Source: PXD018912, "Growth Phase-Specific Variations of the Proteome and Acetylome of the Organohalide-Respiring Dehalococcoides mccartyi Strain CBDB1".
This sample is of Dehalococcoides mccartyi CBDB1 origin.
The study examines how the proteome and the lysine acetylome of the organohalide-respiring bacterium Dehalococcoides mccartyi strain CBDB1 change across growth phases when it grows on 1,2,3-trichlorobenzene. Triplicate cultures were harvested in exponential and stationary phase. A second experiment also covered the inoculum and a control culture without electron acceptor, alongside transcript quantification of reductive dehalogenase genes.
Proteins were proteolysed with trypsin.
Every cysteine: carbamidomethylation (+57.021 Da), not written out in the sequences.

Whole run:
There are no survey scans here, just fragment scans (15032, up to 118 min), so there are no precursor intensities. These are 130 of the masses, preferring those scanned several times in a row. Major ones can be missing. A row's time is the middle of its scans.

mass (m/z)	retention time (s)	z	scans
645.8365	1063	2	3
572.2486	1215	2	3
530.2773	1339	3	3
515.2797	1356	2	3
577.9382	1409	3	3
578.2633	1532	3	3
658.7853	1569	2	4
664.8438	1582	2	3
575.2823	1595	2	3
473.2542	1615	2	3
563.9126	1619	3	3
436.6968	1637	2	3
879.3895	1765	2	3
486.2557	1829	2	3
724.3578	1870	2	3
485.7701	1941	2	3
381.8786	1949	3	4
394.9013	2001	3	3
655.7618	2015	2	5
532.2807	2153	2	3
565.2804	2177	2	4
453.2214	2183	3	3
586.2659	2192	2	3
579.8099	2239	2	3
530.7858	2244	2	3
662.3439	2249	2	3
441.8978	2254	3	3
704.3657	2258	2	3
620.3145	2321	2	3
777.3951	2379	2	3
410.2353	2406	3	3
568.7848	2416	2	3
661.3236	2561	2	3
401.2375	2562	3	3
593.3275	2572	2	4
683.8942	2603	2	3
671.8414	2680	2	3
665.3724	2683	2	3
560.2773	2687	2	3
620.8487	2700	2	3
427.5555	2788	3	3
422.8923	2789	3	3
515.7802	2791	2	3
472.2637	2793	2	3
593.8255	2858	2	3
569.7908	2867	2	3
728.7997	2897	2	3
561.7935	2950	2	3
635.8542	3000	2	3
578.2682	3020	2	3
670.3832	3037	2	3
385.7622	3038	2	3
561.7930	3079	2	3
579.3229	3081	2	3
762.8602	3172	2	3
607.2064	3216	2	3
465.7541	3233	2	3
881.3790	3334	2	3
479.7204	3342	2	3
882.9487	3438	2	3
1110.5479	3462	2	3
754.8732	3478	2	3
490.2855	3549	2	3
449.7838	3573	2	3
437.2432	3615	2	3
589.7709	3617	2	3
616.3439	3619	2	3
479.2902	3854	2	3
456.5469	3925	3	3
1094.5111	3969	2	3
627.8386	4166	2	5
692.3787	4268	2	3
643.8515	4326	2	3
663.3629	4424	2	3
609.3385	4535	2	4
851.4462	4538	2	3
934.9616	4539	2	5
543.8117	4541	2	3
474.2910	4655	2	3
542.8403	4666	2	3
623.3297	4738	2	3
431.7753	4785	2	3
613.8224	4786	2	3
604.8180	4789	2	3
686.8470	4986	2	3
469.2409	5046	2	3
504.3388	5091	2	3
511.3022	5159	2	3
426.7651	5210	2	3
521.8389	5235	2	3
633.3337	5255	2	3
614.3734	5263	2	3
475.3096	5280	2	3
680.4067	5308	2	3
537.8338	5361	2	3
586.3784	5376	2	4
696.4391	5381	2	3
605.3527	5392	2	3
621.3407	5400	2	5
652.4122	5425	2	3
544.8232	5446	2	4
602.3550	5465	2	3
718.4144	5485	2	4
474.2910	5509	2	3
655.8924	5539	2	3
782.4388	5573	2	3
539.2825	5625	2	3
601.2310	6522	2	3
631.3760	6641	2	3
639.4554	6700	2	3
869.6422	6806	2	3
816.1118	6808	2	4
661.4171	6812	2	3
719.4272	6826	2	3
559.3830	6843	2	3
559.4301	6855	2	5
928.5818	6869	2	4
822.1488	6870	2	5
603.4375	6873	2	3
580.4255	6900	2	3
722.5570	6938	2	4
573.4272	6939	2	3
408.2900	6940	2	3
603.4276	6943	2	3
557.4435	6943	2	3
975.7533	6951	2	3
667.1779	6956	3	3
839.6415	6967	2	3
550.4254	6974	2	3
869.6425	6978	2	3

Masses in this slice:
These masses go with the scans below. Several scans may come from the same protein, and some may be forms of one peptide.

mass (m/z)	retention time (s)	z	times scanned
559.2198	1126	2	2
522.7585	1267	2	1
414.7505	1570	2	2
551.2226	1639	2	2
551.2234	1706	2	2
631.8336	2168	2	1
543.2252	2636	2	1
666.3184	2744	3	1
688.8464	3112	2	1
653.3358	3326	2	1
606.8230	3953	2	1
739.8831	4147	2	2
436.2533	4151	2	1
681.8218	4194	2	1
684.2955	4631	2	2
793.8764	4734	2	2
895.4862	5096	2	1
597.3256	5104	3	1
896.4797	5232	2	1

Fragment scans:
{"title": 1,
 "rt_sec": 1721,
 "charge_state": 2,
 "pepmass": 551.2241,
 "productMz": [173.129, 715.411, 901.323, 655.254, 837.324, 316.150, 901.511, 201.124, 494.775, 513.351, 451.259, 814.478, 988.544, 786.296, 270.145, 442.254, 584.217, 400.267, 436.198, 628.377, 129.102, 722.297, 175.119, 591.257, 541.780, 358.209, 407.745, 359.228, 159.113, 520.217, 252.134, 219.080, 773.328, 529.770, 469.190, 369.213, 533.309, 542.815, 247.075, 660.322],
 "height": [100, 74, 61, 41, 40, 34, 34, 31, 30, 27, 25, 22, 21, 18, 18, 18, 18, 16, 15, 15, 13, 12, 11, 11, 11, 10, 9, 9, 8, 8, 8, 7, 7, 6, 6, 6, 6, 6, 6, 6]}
Shortlist: {"SLDMADM[Oxidation]M[Oxidation]R": 0.99}
Source protein: Fructose-1,6-bisphosphate aldolase/phosphatase (fbp, A0A916NZ79)
Labelled peaks: 175.12 [y1]; 469.19 [y3]; 584.22 [y4]; 655.25 [y5]; 786.30 [y6]; 901.32 [y7]; 201.12 [b2]; 316.15 [b3]; 520.22 [y4-CH4SO]; 591.26 [y5-CH4SO]; 722.30 [y6-CH4SO]; 837.32 [y7-CH4SO]; 173.13 [a2]

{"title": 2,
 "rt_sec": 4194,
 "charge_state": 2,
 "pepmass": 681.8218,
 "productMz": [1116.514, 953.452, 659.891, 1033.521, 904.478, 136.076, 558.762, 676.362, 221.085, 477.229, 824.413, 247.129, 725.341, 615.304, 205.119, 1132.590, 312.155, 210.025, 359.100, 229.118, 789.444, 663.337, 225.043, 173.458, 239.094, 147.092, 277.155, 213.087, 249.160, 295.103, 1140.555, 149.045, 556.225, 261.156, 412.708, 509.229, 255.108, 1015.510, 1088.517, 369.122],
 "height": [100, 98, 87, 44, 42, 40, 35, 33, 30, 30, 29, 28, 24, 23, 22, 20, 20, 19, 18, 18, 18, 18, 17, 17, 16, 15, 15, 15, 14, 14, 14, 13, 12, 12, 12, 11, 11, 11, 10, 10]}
Shortlist: {"DRPPCVVEYLD": 0.99}
Source protein: Deoxycytidylate deaminase (cbdbA365, A0A916KLV2)
Labelled peaks: 247.13 [y2]; 725.34 [b6]; 824.41 [b7]; 412.71 [b7++]; 953.45 [b8]; 477.23 [b8++]; 1116.51 [b9]; 558.76 [b9++]; 615.30 [b10++]; 229.12 [y2-H2O]; 255.11 [b2-NH3]; 1088.52 [a9]; 249.16 [int(YL-CO)]; 277.16 [int(YL)]; 136.08 [imm Y]
Another precursor seems to contribute: ETVEDLSRLDSV, charge 2, m/z 681.84; its peaks: 205.12 [y2]; 676.36 [y6]; 789.44 [y7]; 904.48 [y8]; 1033.52 [y9]; 1132.59 [y10]

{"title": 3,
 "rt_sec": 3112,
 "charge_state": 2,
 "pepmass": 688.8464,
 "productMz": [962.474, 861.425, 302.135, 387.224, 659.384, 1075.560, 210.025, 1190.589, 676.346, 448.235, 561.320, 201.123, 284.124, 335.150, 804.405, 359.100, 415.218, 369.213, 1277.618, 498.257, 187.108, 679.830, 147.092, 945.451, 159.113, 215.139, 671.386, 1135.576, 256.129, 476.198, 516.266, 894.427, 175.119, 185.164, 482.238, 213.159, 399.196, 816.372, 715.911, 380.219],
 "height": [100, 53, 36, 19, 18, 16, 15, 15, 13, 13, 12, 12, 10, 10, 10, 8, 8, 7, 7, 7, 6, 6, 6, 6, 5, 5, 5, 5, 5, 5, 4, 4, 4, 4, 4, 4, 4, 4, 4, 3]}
Shortlist: {"VSDITGQDIICR": 0.99}
Source protein: Acetolactate synthase small subunit (ilvN, A0A916KME2)
Labelled peaks: 175.12 [y1]; 335.15 [y2]; 448.24 [y3]; 561.32 [y4]; 676.35 [y5]; 804.41 [y6]; 861.43 [y7]; 962.47 [y8]; 1075.56 [y9]; 1190.59 [y10]; 1277.62 [y11]; 187.11 [b2]; 302.14 [b3]; 415.22 [b4]; 516.27 [b5]; 816.37 [b8]; 945.45 [y8-NH3]; 284.12 [b3-H2O]; 498.26 [b5-H2O]; 159.11 [a2]; 387.22 [a4]; 215.14 [int(IT)]

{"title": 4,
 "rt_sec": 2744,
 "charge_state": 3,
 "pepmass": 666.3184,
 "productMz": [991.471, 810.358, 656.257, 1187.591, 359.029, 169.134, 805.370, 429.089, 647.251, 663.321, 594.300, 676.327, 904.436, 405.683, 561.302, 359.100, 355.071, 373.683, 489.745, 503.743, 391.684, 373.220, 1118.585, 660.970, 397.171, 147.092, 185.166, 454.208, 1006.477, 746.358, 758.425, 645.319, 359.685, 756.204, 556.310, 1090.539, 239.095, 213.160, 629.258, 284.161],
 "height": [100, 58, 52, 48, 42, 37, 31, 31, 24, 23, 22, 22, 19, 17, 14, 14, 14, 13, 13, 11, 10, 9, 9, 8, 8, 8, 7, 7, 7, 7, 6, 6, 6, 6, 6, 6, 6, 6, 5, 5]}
Shortlist: {"GSHNGPIM[Oxidation]PVSVEDSTPTR": 0.99}
Source protein: Fructose-1,6-bisphosphate aldolase/phosphatase (fbp, A0A916NZ79)
Labelled peaks: 373.22 [y3]; 561.30 [y5]; 676.33 [y6]; 805.37 [y7]; 904.44 [y8]; 991.47 [y9]; 1090.54 [y10]; 1187.59 [y11]; 594.30 [y11++]; 663.32 [b7]; 810.36 [b8]; 405.68 [b8++]; 454.21 [b9++]; 1006.48 [b10]; 503.74 [b10++]; 746.36 [b8-CH4SO]; 397.17 [b8-NH3++]; 284.16 [int(PVS)]

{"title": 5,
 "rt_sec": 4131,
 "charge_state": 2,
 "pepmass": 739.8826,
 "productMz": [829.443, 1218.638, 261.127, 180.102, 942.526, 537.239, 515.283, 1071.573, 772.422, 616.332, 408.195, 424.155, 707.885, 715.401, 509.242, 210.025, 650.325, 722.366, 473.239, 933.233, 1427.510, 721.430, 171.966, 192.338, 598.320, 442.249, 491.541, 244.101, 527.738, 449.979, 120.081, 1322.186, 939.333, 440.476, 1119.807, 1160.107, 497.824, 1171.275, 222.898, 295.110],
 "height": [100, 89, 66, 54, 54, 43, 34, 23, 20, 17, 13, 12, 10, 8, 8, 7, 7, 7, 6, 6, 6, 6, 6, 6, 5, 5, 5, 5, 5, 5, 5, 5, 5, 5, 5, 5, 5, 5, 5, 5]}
Shortlist: {"IM[Oxidation]FEIGGVTPEAAK": 0.99}
Source protein: Large ribosomal subunit protein uL16 (rplP, Q3ZZL7)
Labelled peaks: 515.28 [y5]; 616.33 [y6]; 715.40 [y7]; 772.42 [y8]; 829.44 [y9]; 942.53 [y10]; 1071.57 [y11]; 1218.64 [y12]; 261.13 [b2]; 408.20 [b3]; 537.24 [b4]; 650.33 [b5]; 598.32 [y6-H2O]; 473.24 [b4-CH4SO]; 509.24 [a4]; 707.89 [precursor-CH4SO++]; 295.11 [int(M[Oxidation]F)]; 424.16 [int(M[Oxidation]FE)]; 120.08 [imm F]

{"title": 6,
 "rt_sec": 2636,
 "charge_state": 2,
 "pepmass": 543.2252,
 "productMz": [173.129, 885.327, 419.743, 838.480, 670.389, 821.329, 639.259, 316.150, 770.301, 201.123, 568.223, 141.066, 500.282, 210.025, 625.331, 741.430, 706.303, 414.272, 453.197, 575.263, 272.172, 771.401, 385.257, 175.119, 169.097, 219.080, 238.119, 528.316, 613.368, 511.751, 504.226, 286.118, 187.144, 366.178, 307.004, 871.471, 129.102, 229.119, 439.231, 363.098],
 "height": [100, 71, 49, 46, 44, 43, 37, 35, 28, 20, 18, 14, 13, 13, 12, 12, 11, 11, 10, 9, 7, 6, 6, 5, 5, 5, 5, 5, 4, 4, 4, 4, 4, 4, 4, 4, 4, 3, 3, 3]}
Relative to scan 1, the neutral mass is about 16.00 Da lighter. Recurring here: scan 1's b2, b3 and y1. Shifted by that mass: that scan's y3 to 453.20, y4 to 568.22, y5 to 639.26, y6 to 770.30, y7 to 885.33.
Shortlist: {"SLDMADM[Oxidation]MR": 0.50, "SLDMADMM[Oxidation]R": 0.45}
Source protein: Fructose-1,6-bisphosphate aldolase/phosphatase (fbp, A0A916NZ79)
Labelled peaks under the best match: 175.12 [y1]; 453.20 [y3]; 568.22 [y4]; 639.26 [y5]; 770.30 [y6]; 885.33 [y7]; 201.12 [b2]; 316.15 [b3]; 504.23 [y4-CH4SO]; 575.26 [y5-CH4SO]; 706.30 [y6-CH4SO]; 821.33 [y7-CH4SO]; 173.13 [a2]; 229.12 [int(LD)]

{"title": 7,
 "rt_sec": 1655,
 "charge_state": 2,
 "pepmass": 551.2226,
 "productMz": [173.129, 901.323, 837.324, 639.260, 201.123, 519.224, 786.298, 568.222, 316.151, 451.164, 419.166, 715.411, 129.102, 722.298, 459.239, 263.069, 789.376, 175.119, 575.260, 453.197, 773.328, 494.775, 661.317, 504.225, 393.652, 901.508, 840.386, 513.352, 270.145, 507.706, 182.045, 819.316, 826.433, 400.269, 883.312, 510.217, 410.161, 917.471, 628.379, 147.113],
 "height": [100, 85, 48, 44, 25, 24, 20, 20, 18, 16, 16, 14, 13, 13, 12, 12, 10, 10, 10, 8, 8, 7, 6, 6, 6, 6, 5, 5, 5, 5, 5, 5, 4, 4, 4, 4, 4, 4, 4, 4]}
The same precursor as scan 1. A modification may sit on another residue here, which would move the fragments between the two sites. Recurring here: that scan's b2, b3, y1, y6 and y7.
Shortlist: {"SLDM[Oxidation]ADMM[Oxidation]R": 0.50, "SLDM[Oxidation]ADM[Oxidation]MR": 0.45}
Source protein: Fructose-1,6-bisphosphate aldolase/phosphatase (fbp, A0A916NZ79)
Labelled peaks under the best match: 175.12 [y1]; 453.20 [y3]; 568.22 [y4]; 639.26 [y5]; 786.30 [y6]; 393.65 [y6++]; 901.32 [y7]; 451.16 [y7++]; 507.71 [y8++]; 201.12 [b2]; 316.15 [b3]; 504.23 [y4-CH4SO]; 575.26 [y5-CH4SO]; 722.30 [y6-CH4SO]; 837.32 [y7-CH4SO]; 883.31 [y7-H2O]; 419.17 [y7-CH4SO++]; 173.13 [a2]; 519.22 [precursor-CH4SO++]; 263.07 [int(DM[Oxidation])]

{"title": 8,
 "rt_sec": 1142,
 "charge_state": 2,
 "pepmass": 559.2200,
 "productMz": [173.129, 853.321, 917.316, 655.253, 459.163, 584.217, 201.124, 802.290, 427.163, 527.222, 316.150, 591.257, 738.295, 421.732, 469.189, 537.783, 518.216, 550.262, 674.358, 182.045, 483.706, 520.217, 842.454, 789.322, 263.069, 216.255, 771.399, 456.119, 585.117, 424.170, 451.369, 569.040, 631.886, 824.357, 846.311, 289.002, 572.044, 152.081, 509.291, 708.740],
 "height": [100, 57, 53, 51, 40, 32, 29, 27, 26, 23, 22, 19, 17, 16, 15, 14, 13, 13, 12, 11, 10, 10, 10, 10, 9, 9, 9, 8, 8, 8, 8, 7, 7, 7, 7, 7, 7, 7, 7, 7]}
Shortlist: {"SLDM[Oxidation]ADMM[Dioxidation]R": 0.45, "SLDM[Oxidation]ADM[Dioxidation]MR": 0.40}
Source protein: Fructose-1,6-bisphosphate aldolase/phosphatase (fbp, A0A916NZ79)
Labelled peaks under the best match: 469.19 [y3]; 584.22 [y4]; 655.25 [y5]; 802.29 [y6]; 917.32 [y7]; 459.16 [y7++]; 201.12 [b2]; 316.15 [b3]; 738.30 [y6-CH4SO]; 853.32 [y7-CH4SO]; 427.16 [y7-CH4SO++]; 173.13 [a2]; 527.22 [precursor-CH4SO++]; 263.07 [int(DM[Oxidation])]

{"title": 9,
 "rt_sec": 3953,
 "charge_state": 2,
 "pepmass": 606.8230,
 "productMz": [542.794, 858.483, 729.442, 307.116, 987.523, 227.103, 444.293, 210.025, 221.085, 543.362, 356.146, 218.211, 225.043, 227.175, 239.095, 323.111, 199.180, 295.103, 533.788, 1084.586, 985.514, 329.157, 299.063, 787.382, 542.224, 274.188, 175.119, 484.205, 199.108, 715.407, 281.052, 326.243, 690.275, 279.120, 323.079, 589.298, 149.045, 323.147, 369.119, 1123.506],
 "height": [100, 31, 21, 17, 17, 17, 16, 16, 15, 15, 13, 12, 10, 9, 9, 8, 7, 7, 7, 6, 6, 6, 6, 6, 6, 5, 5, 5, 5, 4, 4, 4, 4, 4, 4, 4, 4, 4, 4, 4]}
Shortlist: {"GAPEEWVAVVR": 0.99}
Source protein: Large ribosomal subunit protein uL16 (rplP, Q3ZZL7)
Labelled peaks: 175.12 [y1]; 274.19 [y2]; 444.29 [y4]; 543.36 [y5]; 729.44 [y6]; 858.48 [y7]; 987.52 [y8]; 1084.59 [y9]; 542.79 [y9++]; 484.21 [b5]; 533.79 [y9-H2O++]; 199.11 [int(PE-CO)]; 227.10 [int(PE)]; 356.15 [int(PEE)]; 542.22 [int(PEEW)]

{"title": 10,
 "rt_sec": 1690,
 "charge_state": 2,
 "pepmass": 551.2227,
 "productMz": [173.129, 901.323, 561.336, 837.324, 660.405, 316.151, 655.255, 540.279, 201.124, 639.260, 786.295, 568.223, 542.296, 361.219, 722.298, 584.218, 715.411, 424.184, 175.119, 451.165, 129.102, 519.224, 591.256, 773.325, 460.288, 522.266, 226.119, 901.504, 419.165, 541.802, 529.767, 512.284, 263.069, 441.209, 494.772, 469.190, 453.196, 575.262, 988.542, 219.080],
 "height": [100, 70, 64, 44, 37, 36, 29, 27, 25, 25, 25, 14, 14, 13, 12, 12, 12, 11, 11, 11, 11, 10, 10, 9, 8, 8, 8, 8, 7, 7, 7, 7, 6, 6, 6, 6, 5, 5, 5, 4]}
Shortlist: {"SLDMADM[Oxidation]M[Oxidation]R": 0.35, "SLDM[Oxidation]ADMM[Oxidation]R": 0.30, "SLDM[Oxidation]ADM[Oxidation]MR": 0.30}
Source protein: Fructose-1,6-bisphosphate aldolase/phosphatase (fbp, A0A916NZ79)
Labelled peaks under the best match: 175.12 [y1]; 469.19 [y3]; 584.22 [y4]; 655.26 [y5]; 786.30 [y6]; 901.32 [y7]; 451.17 [y7++]; 201.12 [b2]; 316.15 [b3]; 591.26 [y5-CH4SO]; 722.30 [y6-CH4SO]; 837.32 [y7-CH4SO]; 419.17 [y7-CH4SO++]; 173.13 [a2]; 519.22 [precursor-CH4SO++]; 263.07 [int(DM[Oxidation])]

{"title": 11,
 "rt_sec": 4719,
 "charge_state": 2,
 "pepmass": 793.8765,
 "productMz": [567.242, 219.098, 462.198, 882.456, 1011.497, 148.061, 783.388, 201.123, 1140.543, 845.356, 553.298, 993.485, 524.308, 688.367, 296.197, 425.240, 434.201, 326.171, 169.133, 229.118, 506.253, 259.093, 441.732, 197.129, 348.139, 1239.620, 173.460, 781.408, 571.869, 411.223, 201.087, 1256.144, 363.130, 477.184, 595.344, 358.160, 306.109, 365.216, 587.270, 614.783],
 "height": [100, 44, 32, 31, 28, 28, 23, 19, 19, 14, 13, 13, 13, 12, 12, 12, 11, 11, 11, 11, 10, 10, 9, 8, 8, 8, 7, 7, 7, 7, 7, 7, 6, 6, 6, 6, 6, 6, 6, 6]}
Shortlist: {"DIPVVAGETEVEEAE": 0.99}
Source protein: Large ribosomal subunit protein uL16 (rplP, Q3ZZL7)
Labelled peaks: 148.06 [y1]; 219.10 [y2]; 348.14 [y3]; 477.18 [y4]; 229.12 [b2]; 326.17 [b3]; 425.24 [b4]; 524.31 [b5]; 595.34 [b6]; 781.41 [b8]; 882.46 [b9]; 1011.50 [b10]; 1239.62 [b12]; 201.09 [y2-H2O]; 993.49 [b10-H2O]; 201.12 [a2]; 169.13 [int(PV-CO)]; 197.13 [int(PV)]; 259.09 [int(EE)]; 296.20 [int(PVV)]; 358.16 [int(EVE)]; 553.30 [int(PVVAGE)]

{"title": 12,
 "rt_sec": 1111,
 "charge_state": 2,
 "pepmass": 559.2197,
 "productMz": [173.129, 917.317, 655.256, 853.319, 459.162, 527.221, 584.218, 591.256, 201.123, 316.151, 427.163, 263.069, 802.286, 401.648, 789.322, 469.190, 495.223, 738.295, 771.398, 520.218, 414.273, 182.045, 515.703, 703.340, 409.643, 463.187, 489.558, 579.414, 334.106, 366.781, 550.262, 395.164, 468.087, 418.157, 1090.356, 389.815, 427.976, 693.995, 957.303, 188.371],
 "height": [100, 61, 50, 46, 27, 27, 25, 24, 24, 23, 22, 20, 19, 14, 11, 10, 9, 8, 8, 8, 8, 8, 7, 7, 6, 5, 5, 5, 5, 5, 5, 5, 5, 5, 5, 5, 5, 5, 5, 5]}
Shortlist: {"SLDM[Oxidation]ADMM[Dioxidation]R": 0.45, "SLDM[Oxidation]ADM[Dioxidation]MR": 0.45}
Source protein: Fructose-1,6-bisphosphate aldolase/phosphatase (fbp, A0A916NZ79)
Labelled peaks under the best match: 469.19 [y3]; 584.22 [y4]; 655.26 [y5]; 802.29 [y6]; 401.65 [y6++]; 917.32 [y7]; 459.16 [y7++]; 515.70 [y8++]; 201.12 [b2]; 316.15 [b3]; 463.19 [b4]; 738.30 [y6-CH4SO]; 853.32 [y7-CH4SO]; 427.16 [y7-CH4SO++]; 173.13 [a2]; 527.22 [precursor-CH4SO++]; 263.07 [int(DM[Oxidation])]; 334.11 [int(DM[Oxidation]A)]

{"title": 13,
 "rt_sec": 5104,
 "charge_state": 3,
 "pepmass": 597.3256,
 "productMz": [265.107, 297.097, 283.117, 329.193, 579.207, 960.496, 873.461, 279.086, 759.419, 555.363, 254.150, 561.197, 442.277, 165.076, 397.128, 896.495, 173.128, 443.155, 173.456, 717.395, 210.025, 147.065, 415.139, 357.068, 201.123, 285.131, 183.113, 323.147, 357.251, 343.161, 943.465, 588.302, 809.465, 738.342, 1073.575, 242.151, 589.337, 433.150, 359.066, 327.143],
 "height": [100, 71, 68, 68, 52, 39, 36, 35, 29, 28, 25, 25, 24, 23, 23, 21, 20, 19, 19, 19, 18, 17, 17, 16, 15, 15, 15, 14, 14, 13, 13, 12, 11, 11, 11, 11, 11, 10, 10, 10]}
Shortlist: {"VTALGFQLSNGM[Oxidation]LIGPR": 0.99}
Source protein: Fructose-1,6-bisphosphate aldolase/phosphatase (fbp, A0A916NZ79)
Labelled peaks: 329.19 [y3]; 442.28 [y4]; 555.36 [y5]; 759.42 [y7]; 873.46 [y8]; 960.50 [y9]; 1073.58 [y10]; 201.12 [b2]; 589.34 [b6]; 717.40 [b7]; 809.47 [y8-CH4SO]; 896.50 [y9-CH4SO]; 943.47 [y9-NH3]; 183.11 [b2-H2O]; 254.15 [b3-H2O]; 173.13 [a2]; 242.15 [int(ALG)]

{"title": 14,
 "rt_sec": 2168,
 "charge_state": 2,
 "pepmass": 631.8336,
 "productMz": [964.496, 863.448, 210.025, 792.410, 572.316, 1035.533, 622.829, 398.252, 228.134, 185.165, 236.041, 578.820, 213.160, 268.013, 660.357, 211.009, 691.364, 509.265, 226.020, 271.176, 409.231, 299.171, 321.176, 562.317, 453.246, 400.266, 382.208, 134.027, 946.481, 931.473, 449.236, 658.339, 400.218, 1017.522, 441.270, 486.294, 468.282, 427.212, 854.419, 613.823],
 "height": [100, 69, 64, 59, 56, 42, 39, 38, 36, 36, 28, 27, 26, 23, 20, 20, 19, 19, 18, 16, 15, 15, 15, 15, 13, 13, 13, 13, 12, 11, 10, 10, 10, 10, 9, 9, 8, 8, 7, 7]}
Shortlist: {"GGLATATELQSSK": 0.99}
Source protein: Acetolactate synthase small subunit (ilvN, A0A916KME2)
Labelled peaks: 321.18 [y3]; 449.24 [y4]; 562.32 [y5]; 691.36 [y6]; 792.41 [y7]; 863.45 [y8]; 964.50 [y9]; 1035.53 [y10]; 228.13 [b3]; 299.17 [b4]; 400.22 [b5]; 946.48 [y9-H2O]; 1017.52 [y10-H2O]; 509.27 [y10-H2O++]; 382.21 [b5-H2O]; 453.25 [b6-H2O]; 271.18 [a4]; 622.83 [precursor-H2O++]

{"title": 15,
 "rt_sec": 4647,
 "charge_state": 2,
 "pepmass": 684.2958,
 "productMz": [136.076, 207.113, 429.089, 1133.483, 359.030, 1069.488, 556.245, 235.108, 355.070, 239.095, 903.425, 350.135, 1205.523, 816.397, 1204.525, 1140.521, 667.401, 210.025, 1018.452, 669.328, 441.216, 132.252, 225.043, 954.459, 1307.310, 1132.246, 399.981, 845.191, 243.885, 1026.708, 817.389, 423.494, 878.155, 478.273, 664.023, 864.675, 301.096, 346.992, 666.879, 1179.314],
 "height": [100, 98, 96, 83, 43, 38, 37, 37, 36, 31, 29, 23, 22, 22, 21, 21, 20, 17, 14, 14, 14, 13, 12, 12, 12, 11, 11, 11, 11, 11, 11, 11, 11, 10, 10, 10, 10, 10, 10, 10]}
Shortlist: {"YADDSFIDM[Oxidation]FK": 0.99}
Source protein: Deoxycytidylate deaminase (cbdbA365, A0A916KLV2)
Labelled peaks: 441.22 [y3]; 556.25 [y4]; 669.33 [y5]; 816.40 [y6]; 903.43 [y7]; 1018.45 [y8]; 1133.48 [y9]; 1204.53 [y10]; 235.11 [b2]; 350.14 [b3]; 954.46 [y8-CH4SO]; 1069.49 [y9-CH4SO]; 1140.52 [y10-CH4SO]; 207.11 [a2]; 136.08 [imm Y]; 1205.52 [y10 isotope]

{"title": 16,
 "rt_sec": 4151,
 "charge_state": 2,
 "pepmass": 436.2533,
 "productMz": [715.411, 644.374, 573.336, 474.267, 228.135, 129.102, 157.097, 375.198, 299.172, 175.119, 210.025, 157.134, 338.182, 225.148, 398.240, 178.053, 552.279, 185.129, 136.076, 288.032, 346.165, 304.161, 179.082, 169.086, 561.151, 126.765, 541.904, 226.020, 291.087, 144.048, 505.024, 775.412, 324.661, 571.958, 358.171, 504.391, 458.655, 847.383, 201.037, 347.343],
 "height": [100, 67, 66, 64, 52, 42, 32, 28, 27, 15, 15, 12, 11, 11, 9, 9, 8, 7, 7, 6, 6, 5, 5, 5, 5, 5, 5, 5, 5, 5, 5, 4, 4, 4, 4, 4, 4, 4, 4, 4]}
Shortlist: {"[Carbamyl]-IAAVVAER": 0.90}
Source protein: Deoxycytidylate deaminase (cbdbA365, A0A916KLV2)
Labelled peaks: 175.12 [y1]; 304.16 [y2]; 375.20 [y3]; 474.27 [y4]; 573.34 [y5]; 644.37 [y6]; 715.41 [y7]; 157.10 [b1]; 228.14 [b2]; 299.17 [b3]; 398.24 [b4]; 358.17 [y3-NH3]; 129.10 [a1]

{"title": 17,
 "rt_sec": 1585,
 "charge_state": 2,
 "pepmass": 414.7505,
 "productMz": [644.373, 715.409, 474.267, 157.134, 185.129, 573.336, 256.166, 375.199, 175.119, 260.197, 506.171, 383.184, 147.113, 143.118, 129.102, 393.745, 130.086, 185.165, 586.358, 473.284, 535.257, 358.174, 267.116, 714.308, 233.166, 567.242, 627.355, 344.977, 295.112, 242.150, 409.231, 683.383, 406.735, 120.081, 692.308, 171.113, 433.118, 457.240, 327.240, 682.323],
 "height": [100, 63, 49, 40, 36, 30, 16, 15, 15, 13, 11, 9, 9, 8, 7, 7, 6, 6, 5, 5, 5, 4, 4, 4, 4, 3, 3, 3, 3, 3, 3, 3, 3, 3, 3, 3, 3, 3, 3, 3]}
Against scan 16, the neutral mass is about 43.01 Da lighter. Recurring here: scan 16's y1, y3, y4, y5, y6 and y7. Shifted by that mass: scan 16's b2 to 185.13, b3 to 256.17.
Shortlist: {"IAAVVAER": 0.99}
Source protein: Deoxycytidylate deaminase (cbdbA365, A0A916KLV2)
Labelled peaks: 175.12 [y1]; 375.20 [y3]; 474.27 [y4]; 573.34 [y5]; 644.37 [y6]; 715.41 [y7]; 185.13 [b2]; 256.17 [b3]; 358.17 [y3-NH3]; 457.24 [y4-NH3]; 157.13 [a2]; 143.12 [int(AV-CO)]; 171.11 [int(AV)]; 242.15 [int(AAV)]

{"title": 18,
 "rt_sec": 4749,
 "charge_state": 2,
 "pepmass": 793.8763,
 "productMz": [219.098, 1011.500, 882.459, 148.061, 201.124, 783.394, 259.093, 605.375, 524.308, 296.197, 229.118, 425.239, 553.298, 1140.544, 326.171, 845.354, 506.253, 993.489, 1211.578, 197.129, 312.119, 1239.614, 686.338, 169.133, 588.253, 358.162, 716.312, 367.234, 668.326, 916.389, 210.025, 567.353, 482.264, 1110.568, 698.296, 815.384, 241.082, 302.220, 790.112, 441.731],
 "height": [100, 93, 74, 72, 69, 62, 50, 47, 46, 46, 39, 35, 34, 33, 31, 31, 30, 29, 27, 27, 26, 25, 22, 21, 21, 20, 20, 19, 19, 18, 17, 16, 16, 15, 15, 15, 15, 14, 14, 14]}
Same precursor as scan 11. The peaks in common include that scan's b3, b4, b5, b9, b10, b12, y1 and y2.
Shortlist: {"DIPVVAGETEVEEAE": 0.99}
Source protein: Large ribosomal subunit protein uL16 (rplP, Q3ZZL7)
Labelled peaks: 148.06 [y1]; 219.10 [y2]; 229.12 [b2]; 326.17 [b3]; 425.24 [b4]; 524.31 [b5]; 882.46 [b9]; 1011.50 [b10]; 1110.57 [b11]; 1239.61 [b12]; 993.49 [b10-H2O]; 201.12 [a2]; 169.13 [int(PV-CO)]; 197.13 [int(PV)]; 241.08 [int(EE-H2O)]; 259.09 [int(EE)]; 296.20 [int(PVV)]; 358.16 [int(EVE)]; 367.23 [int(PVVA)]; 553.30 [int(PVVAGE)]

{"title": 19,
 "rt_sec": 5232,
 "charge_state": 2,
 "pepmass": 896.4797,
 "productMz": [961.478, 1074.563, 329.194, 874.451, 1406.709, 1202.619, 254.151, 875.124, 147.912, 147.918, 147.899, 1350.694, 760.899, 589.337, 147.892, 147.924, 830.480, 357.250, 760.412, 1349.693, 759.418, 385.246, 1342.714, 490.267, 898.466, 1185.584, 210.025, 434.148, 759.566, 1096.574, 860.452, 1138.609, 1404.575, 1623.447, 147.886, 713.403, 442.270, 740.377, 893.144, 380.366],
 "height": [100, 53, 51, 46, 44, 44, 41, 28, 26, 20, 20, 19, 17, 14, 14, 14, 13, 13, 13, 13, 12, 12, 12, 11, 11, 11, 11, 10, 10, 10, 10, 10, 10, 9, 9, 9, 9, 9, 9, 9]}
Shortlist: {"VTALGFQLSN[Deamidated]GM[Oxidation]LIGPR at M+1": 0.60, "none of these": 0.40}
Source protein: Fructose-1,6-bisphosphate aldolase/phosphatase (fbp, A0A916NZ79), if the peptide is right
Labelled peaks: 329.19 [y3]; 759.42 [y7]; 874.45 [y8]; 961.48 [y9]; 1074.56 [y10]; 1202.62 [y11]; 1406.71 [y13]; 760.41 [y14++]; 385.25 [b4]; 442.27 [b5]; 589.34 [b6]; 830.48 [b8]; 1349.69 [b13]; 1185.58 [y11-NH3]; 1342.71 [y13-CH4SO]; 254.15 [b3-H2O]; 357.25 [a4]; 1350.69 [b13 isotope]

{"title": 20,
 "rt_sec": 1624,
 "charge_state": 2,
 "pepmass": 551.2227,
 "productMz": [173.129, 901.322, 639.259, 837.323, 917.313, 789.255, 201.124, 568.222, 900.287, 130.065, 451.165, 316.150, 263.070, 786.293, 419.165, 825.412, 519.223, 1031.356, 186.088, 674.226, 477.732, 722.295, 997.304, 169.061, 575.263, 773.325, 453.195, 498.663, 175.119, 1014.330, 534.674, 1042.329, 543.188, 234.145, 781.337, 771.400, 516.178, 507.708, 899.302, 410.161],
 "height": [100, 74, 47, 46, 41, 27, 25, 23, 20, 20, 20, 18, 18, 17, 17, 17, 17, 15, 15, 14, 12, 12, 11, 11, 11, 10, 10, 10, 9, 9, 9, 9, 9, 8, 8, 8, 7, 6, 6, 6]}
Same precursor as scan 1, but 2 min earlier. A modification may sit on another residue here, which would move the fragments between the two sites. Recurring here: scan 1's b2, b3, y1, y6 and y7.
Shortlist: {"SLDM[Oxidation]ADMM[Oxidation]R": 0.50, "SLDM[Oxidation]ADM[Oxidation]MR": 0.45}
Source protein: Fructose-1,6-bisphosphate aldolase/phosphatase (fbp, A0A916NZ79)
Labelled peaks under the best match: 175.12 [y1]; 453.20 [y3]; 568.22 [y4]; 639.26 [y5]; 786.29 [y6]; 901.32 [y7]; 451.17 [y7++]; 507.71 [y8++]; 201.12 [b2]; 316.15 [b3]; 575.26 [y5-CH4SO]; 722.30 [y6-CH4SO]; 837.32 [y7-CH4SO]; 419.17 [y7-CH4SO++]; 173.13 [a2]; 519.22 [precursor-CH4SO++]; 263.07 [int(DM[Oxidation])]

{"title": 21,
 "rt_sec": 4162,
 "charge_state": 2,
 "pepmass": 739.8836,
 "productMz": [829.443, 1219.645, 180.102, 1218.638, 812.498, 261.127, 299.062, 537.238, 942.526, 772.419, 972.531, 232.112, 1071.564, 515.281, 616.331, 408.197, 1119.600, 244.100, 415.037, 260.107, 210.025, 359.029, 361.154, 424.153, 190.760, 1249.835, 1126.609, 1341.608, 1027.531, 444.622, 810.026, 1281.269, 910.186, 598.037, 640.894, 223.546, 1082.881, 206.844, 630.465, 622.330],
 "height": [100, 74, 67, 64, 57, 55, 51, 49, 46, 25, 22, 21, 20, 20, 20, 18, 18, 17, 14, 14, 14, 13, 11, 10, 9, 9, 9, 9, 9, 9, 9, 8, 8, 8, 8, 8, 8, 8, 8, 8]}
Same precursor as scan 5. Recurring here: scan 5's b4, y5, y6, y8, y9, y10, y11 and y12.
Shortlist: {"IM[Oxidation]FEIGGVTPEAAK": 0.99}
Source protein: Large ribosomal subunit protein uL16 (rplP, Q3ZZL7)
Labelled peaks: 515.28 [y5]; 616.33 [y6]; 772.42 [y8]; 829.44 [y9]; 942.53 [y10]; 1071.56 [y11]; 1218.64 [y12]; 261.13 [b2]; 408.20 [b3]; 537.24 [b4]; 424.15 [int(M[Oxidation]FE)]; 1219.65 [y12 isotope]
Another precursor seems to contribute: CVTFCPTGALVVR, charge 2, m/z 740.38; its peaks: 260.11 [b2]; 361.15 [b3]; 812.50 [y8]; 972.53 [y9]; 1119.60 [y10]

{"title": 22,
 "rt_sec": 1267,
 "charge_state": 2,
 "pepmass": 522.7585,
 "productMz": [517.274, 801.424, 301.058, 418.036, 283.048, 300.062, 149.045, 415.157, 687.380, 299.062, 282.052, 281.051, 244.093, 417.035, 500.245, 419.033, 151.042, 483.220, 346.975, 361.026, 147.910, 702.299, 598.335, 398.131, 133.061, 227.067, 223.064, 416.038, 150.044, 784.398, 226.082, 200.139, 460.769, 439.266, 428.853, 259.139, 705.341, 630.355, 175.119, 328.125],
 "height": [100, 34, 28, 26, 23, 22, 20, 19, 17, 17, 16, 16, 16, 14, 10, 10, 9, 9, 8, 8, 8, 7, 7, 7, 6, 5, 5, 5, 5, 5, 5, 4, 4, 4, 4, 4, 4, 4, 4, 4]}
Shortlist: {"DQNGIPSGTR": 0.99}
Source protein: Deoxycytidylate deaminase (cbdbA365, A0A916KLV2)
Labelled peaks: 175.12 [y1]; 517.27 [y5]; 259.14 [y5++]; 630.36 [y6]; 687.38 [y7]; 801.42 [y8]; 244.09 [b2]; 415.16 [b4]; 500.25 [y5-NH3]; 784.40 [y8-NH3]; 226.08 [b2-H2O]; 227.07 [b2-NH3]; 398.13 [b4-NH3]

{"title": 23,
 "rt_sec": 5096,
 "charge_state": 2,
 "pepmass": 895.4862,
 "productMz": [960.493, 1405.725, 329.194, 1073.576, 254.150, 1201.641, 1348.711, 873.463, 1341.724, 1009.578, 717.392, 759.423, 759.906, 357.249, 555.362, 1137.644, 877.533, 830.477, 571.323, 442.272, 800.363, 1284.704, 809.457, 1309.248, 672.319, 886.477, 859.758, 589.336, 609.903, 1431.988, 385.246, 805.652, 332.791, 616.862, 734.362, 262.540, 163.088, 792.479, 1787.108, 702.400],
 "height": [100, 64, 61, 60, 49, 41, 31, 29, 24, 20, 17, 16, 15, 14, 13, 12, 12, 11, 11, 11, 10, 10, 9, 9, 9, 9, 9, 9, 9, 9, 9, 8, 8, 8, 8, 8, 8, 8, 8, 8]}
Same neutral mass as scan 13, at another charge and at about the same time. Recurring here: that scan's b6, b7, y3, y5, y7, y8, y9 and y10.
Shortlist: {"VTALGFQLSNGM[Oxidation]LIGPR": 0.99}
Source protein: Fructose-1,6-bisphosphate aldolase/phosphatase (fbp, A0A916NZ79)
Labelled peaks: 329.19 [y3]; 555.36 [y5]; 702.40 [y6]; 759.42 [y7]; 873.46 [y8]; 960.49 [y9]; 1073.58 [y10]; 1201.64 [y11]; 1405.73 [y13]; 759.91 [y14++]; 385.25 [b4]; 442.27 [b5]; 589.34 [b6]; 717.39 [b7]; 830.48 [b8]; 1348.71 [b13]; 1009.58 [y10-CH4SO]; 1137.64 [y11-CH4SO]; 1284.70 [y12-CH4SO]; 1341.72 [y13-CH4SO]; 254.15 [b3-H2O]; 571.32 [b6-H2O]; 357.25 [a4]; 886.48 [precursor-H2O++]

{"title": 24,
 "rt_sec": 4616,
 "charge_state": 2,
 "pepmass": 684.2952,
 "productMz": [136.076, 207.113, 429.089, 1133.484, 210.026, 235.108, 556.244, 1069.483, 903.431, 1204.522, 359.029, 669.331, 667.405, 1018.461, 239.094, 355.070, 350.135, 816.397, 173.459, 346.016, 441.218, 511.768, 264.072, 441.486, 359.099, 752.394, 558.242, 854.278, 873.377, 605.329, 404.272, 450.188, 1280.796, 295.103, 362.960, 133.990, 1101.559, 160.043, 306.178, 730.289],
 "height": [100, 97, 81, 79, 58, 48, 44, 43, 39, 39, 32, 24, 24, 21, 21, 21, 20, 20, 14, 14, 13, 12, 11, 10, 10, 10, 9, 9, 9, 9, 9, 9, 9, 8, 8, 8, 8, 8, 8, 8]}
Same precursor as scan 15. The peaks in common include scan 15's y3, y4, y5, y6, y7, y8, y9 and y10.
Shortlist: {"YADDSFIDM[Oxidation]FK": 0.99}
Source protein: Deoxycytidylate deaminase (cbdbA365, A0A916KLV2)
Labelled peaks: 441.22 [y3]; 556.24 [y4]; 669.33 [y5]; 816.40 [y6]; 903.43 [y7]; 1018.46 [y8]; 1133.48 [y9]; 1204.52 [y10]; 235.11 [b2]; 350.14 [b3]; 605.33 [y5-CH4SO]; 752.39 [y6-CH4SO]; 1069.48 [y9-CH4SO]; 558.24 [y9-H2O++]; 207.11 [a2]; 136.08 [imm Y]

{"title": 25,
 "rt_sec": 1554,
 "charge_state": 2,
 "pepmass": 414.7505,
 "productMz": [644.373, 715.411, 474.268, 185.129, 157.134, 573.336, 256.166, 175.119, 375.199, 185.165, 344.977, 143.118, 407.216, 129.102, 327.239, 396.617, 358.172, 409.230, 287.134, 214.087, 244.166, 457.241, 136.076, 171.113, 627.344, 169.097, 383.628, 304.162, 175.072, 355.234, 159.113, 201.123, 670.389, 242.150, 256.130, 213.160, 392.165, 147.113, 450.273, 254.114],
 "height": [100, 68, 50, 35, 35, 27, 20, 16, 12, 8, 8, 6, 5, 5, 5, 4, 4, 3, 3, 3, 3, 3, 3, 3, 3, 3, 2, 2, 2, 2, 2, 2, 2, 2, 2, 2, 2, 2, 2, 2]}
Same precursor as scan 17. The peaks in common include that scan's b2, b3, y1, y3, y4, y5, y6 and y7.
Shortlist: {"IAAVVAER": 0.99}
Source protein: Deoxycytidylate deaminase (cbdbA365, A0A916KLV2)
Labelled peaks: 175.12 [y1]; 304.16 [y2]; 375.20 [y3]; 474.27 [y4]; 573.34 [y5]; 644.37 [y6]; 715.41 [y7]; 185.13 [b2]; 256.17 [b3]; 355.23 [b4]; 287.13 [y2-NH3]; 358.17 [y3-NH3]; 457.24 [y4-NH3]; 627.34 [y6-NH3]; 157.13 [a2]; 327.24 [a4]; 143.12 [int(AV-CO)]; 171.11 [int(AV)]; 242.15 [int(AAV)]

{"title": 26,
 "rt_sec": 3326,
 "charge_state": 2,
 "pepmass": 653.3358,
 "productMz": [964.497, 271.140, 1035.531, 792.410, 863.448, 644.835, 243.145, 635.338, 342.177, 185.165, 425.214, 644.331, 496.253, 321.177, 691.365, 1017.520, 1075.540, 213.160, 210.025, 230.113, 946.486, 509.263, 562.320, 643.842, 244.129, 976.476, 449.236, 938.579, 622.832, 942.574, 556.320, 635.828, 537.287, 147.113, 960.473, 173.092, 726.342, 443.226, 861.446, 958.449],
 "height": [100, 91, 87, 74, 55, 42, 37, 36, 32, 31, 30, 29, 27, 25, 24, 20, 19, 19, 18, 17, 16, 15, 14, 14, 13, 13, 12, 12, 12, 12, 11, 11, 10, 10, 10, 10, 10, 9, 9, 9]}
Relative to scan 14, the neutral mass is about 43.00 Da heavier. Shared peaks include that scan's y3, y4, y5, y6, y7, y8, y9 and y10. Moved by the same mass: that scan's b3 to 271.14, b4 to 342.18, b5 to 443.23.
Shortlist: {"[Carbamyl]-GGLATATELQSSK": 0.85, "none of these": 0.15}
Source protein: Acetolactate synthase small subunit (ilvN, A0A916KME2)
Labelled peaks: 147.11 [y1]; 321.18 [y3]; 449.24 [y4]; 562.32 [y5]; 691.37 [y6]; 792.41 [y7]; 863.45 [y8]; 964.50 [y9]; 1035.53 [y10]; 271.14 [b3]; 342.18 [b4]; 443.23 [b5]; 946.49 [y9-H2O]; 1017.52 [y10-H2O]; 509.26 [y10-H2O++]; 425.21 [b5-H2O]; 496.25 [b6-H2O]; 726.34 [b8-H2O]; 243.15 [a3]; 644.33 [precursor-H2O++]; 173.09 [int(AT)]; 244.13 [int(ATA)]; 644.84 [precursor-H2O++ isotope]

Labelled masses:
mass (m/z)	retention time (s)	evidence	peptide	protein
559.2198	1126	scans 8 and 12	SLDM[Oxidation]ADMM[Dioxidation]R (site uncertain)	fbp
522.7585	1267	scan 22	DQNGIPSGTR	cbdbA365
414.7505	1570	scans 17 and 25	IAAVVAER	cbdbA365
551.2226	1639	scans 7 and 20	SLDM[Oxidation]ADMM[Oxidation]R (site uncertain)	fbp
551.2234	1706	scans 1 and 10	SLDMADM[Oxidation]M[Oxidation]R	fbp
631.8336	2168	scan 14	GGLATATELQSSK	ilvN
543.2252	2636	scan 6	SLDMADM[Oxidation]MR (site uncertain)	fbp
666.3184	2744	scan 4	GSHNGPIM[Oxidation]PVSVEDSTPTR	fbp
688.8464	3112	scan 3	VSDITGQDIICR	ilvN
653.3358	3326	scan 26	[Carbamyl]-GGLATATELQSSK	ilvN
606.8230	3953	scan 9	GAPEEWVAVVR	rplP
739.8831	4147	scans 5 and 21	IM[Oxidation]FEIGGVTPEAAK	rplP
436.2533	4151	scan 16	[Carbamyl]-IAAVVAER	cbdbA365
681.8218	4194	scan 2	DRPPCVVEYLD	cbdbA365
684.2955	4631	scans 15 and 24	YADDSFIDM[Oxidation]FK	cbdbA365
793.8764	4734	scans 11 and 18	DIPVVAGETEVEEAE	rplP
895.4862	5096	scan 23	VTALGFQLSNGM[Oxidation]LIGPR	fbp
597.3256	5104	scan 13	VTALGFQLSNGM[Oxidation]LIGPR	fbp
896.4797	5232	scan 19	VTALGFQLSN[Deamidated]GM[Oxidation]LIGPR at M+1 (uncertain)	fbp, if the peptide is right

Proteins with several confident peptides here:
- Scans 1, 4, 6, 7, 8, 10, 12, 13, 20 and 23: 3 peptides of Fructose-1,6-bisphosphate aldolase/phosphatase (fbp, A0A916NZ79). These scans cover residues 265-283, 290-306 and 321-329 of its 365 residues. Scan 19 may belong here too.
- Scans 2, 15, 16, 17, 22, 24 and 25: 4 peptides of Deoxycytidylate deaminase (cbdbA365, A0A916KLV2). These scans cover residues 13-20, 61-70, 127-137 and 147-157 of its 157 residues.
- Scans 3, 14 and 26: 2 peptides of Acetolactate synthase small subunit (ilvN, A0A916KME2). These scans cover residues 76-87 and 160-172 of its 178 residues.
- Scans 5, 9, 11, 18 and 21: 3 peptides of Large ribosomal subunit protein uL16 (rplP, Q3ZZL7). These scans cover residues 88-98, 102-115 and 135-149 of its 149 residues.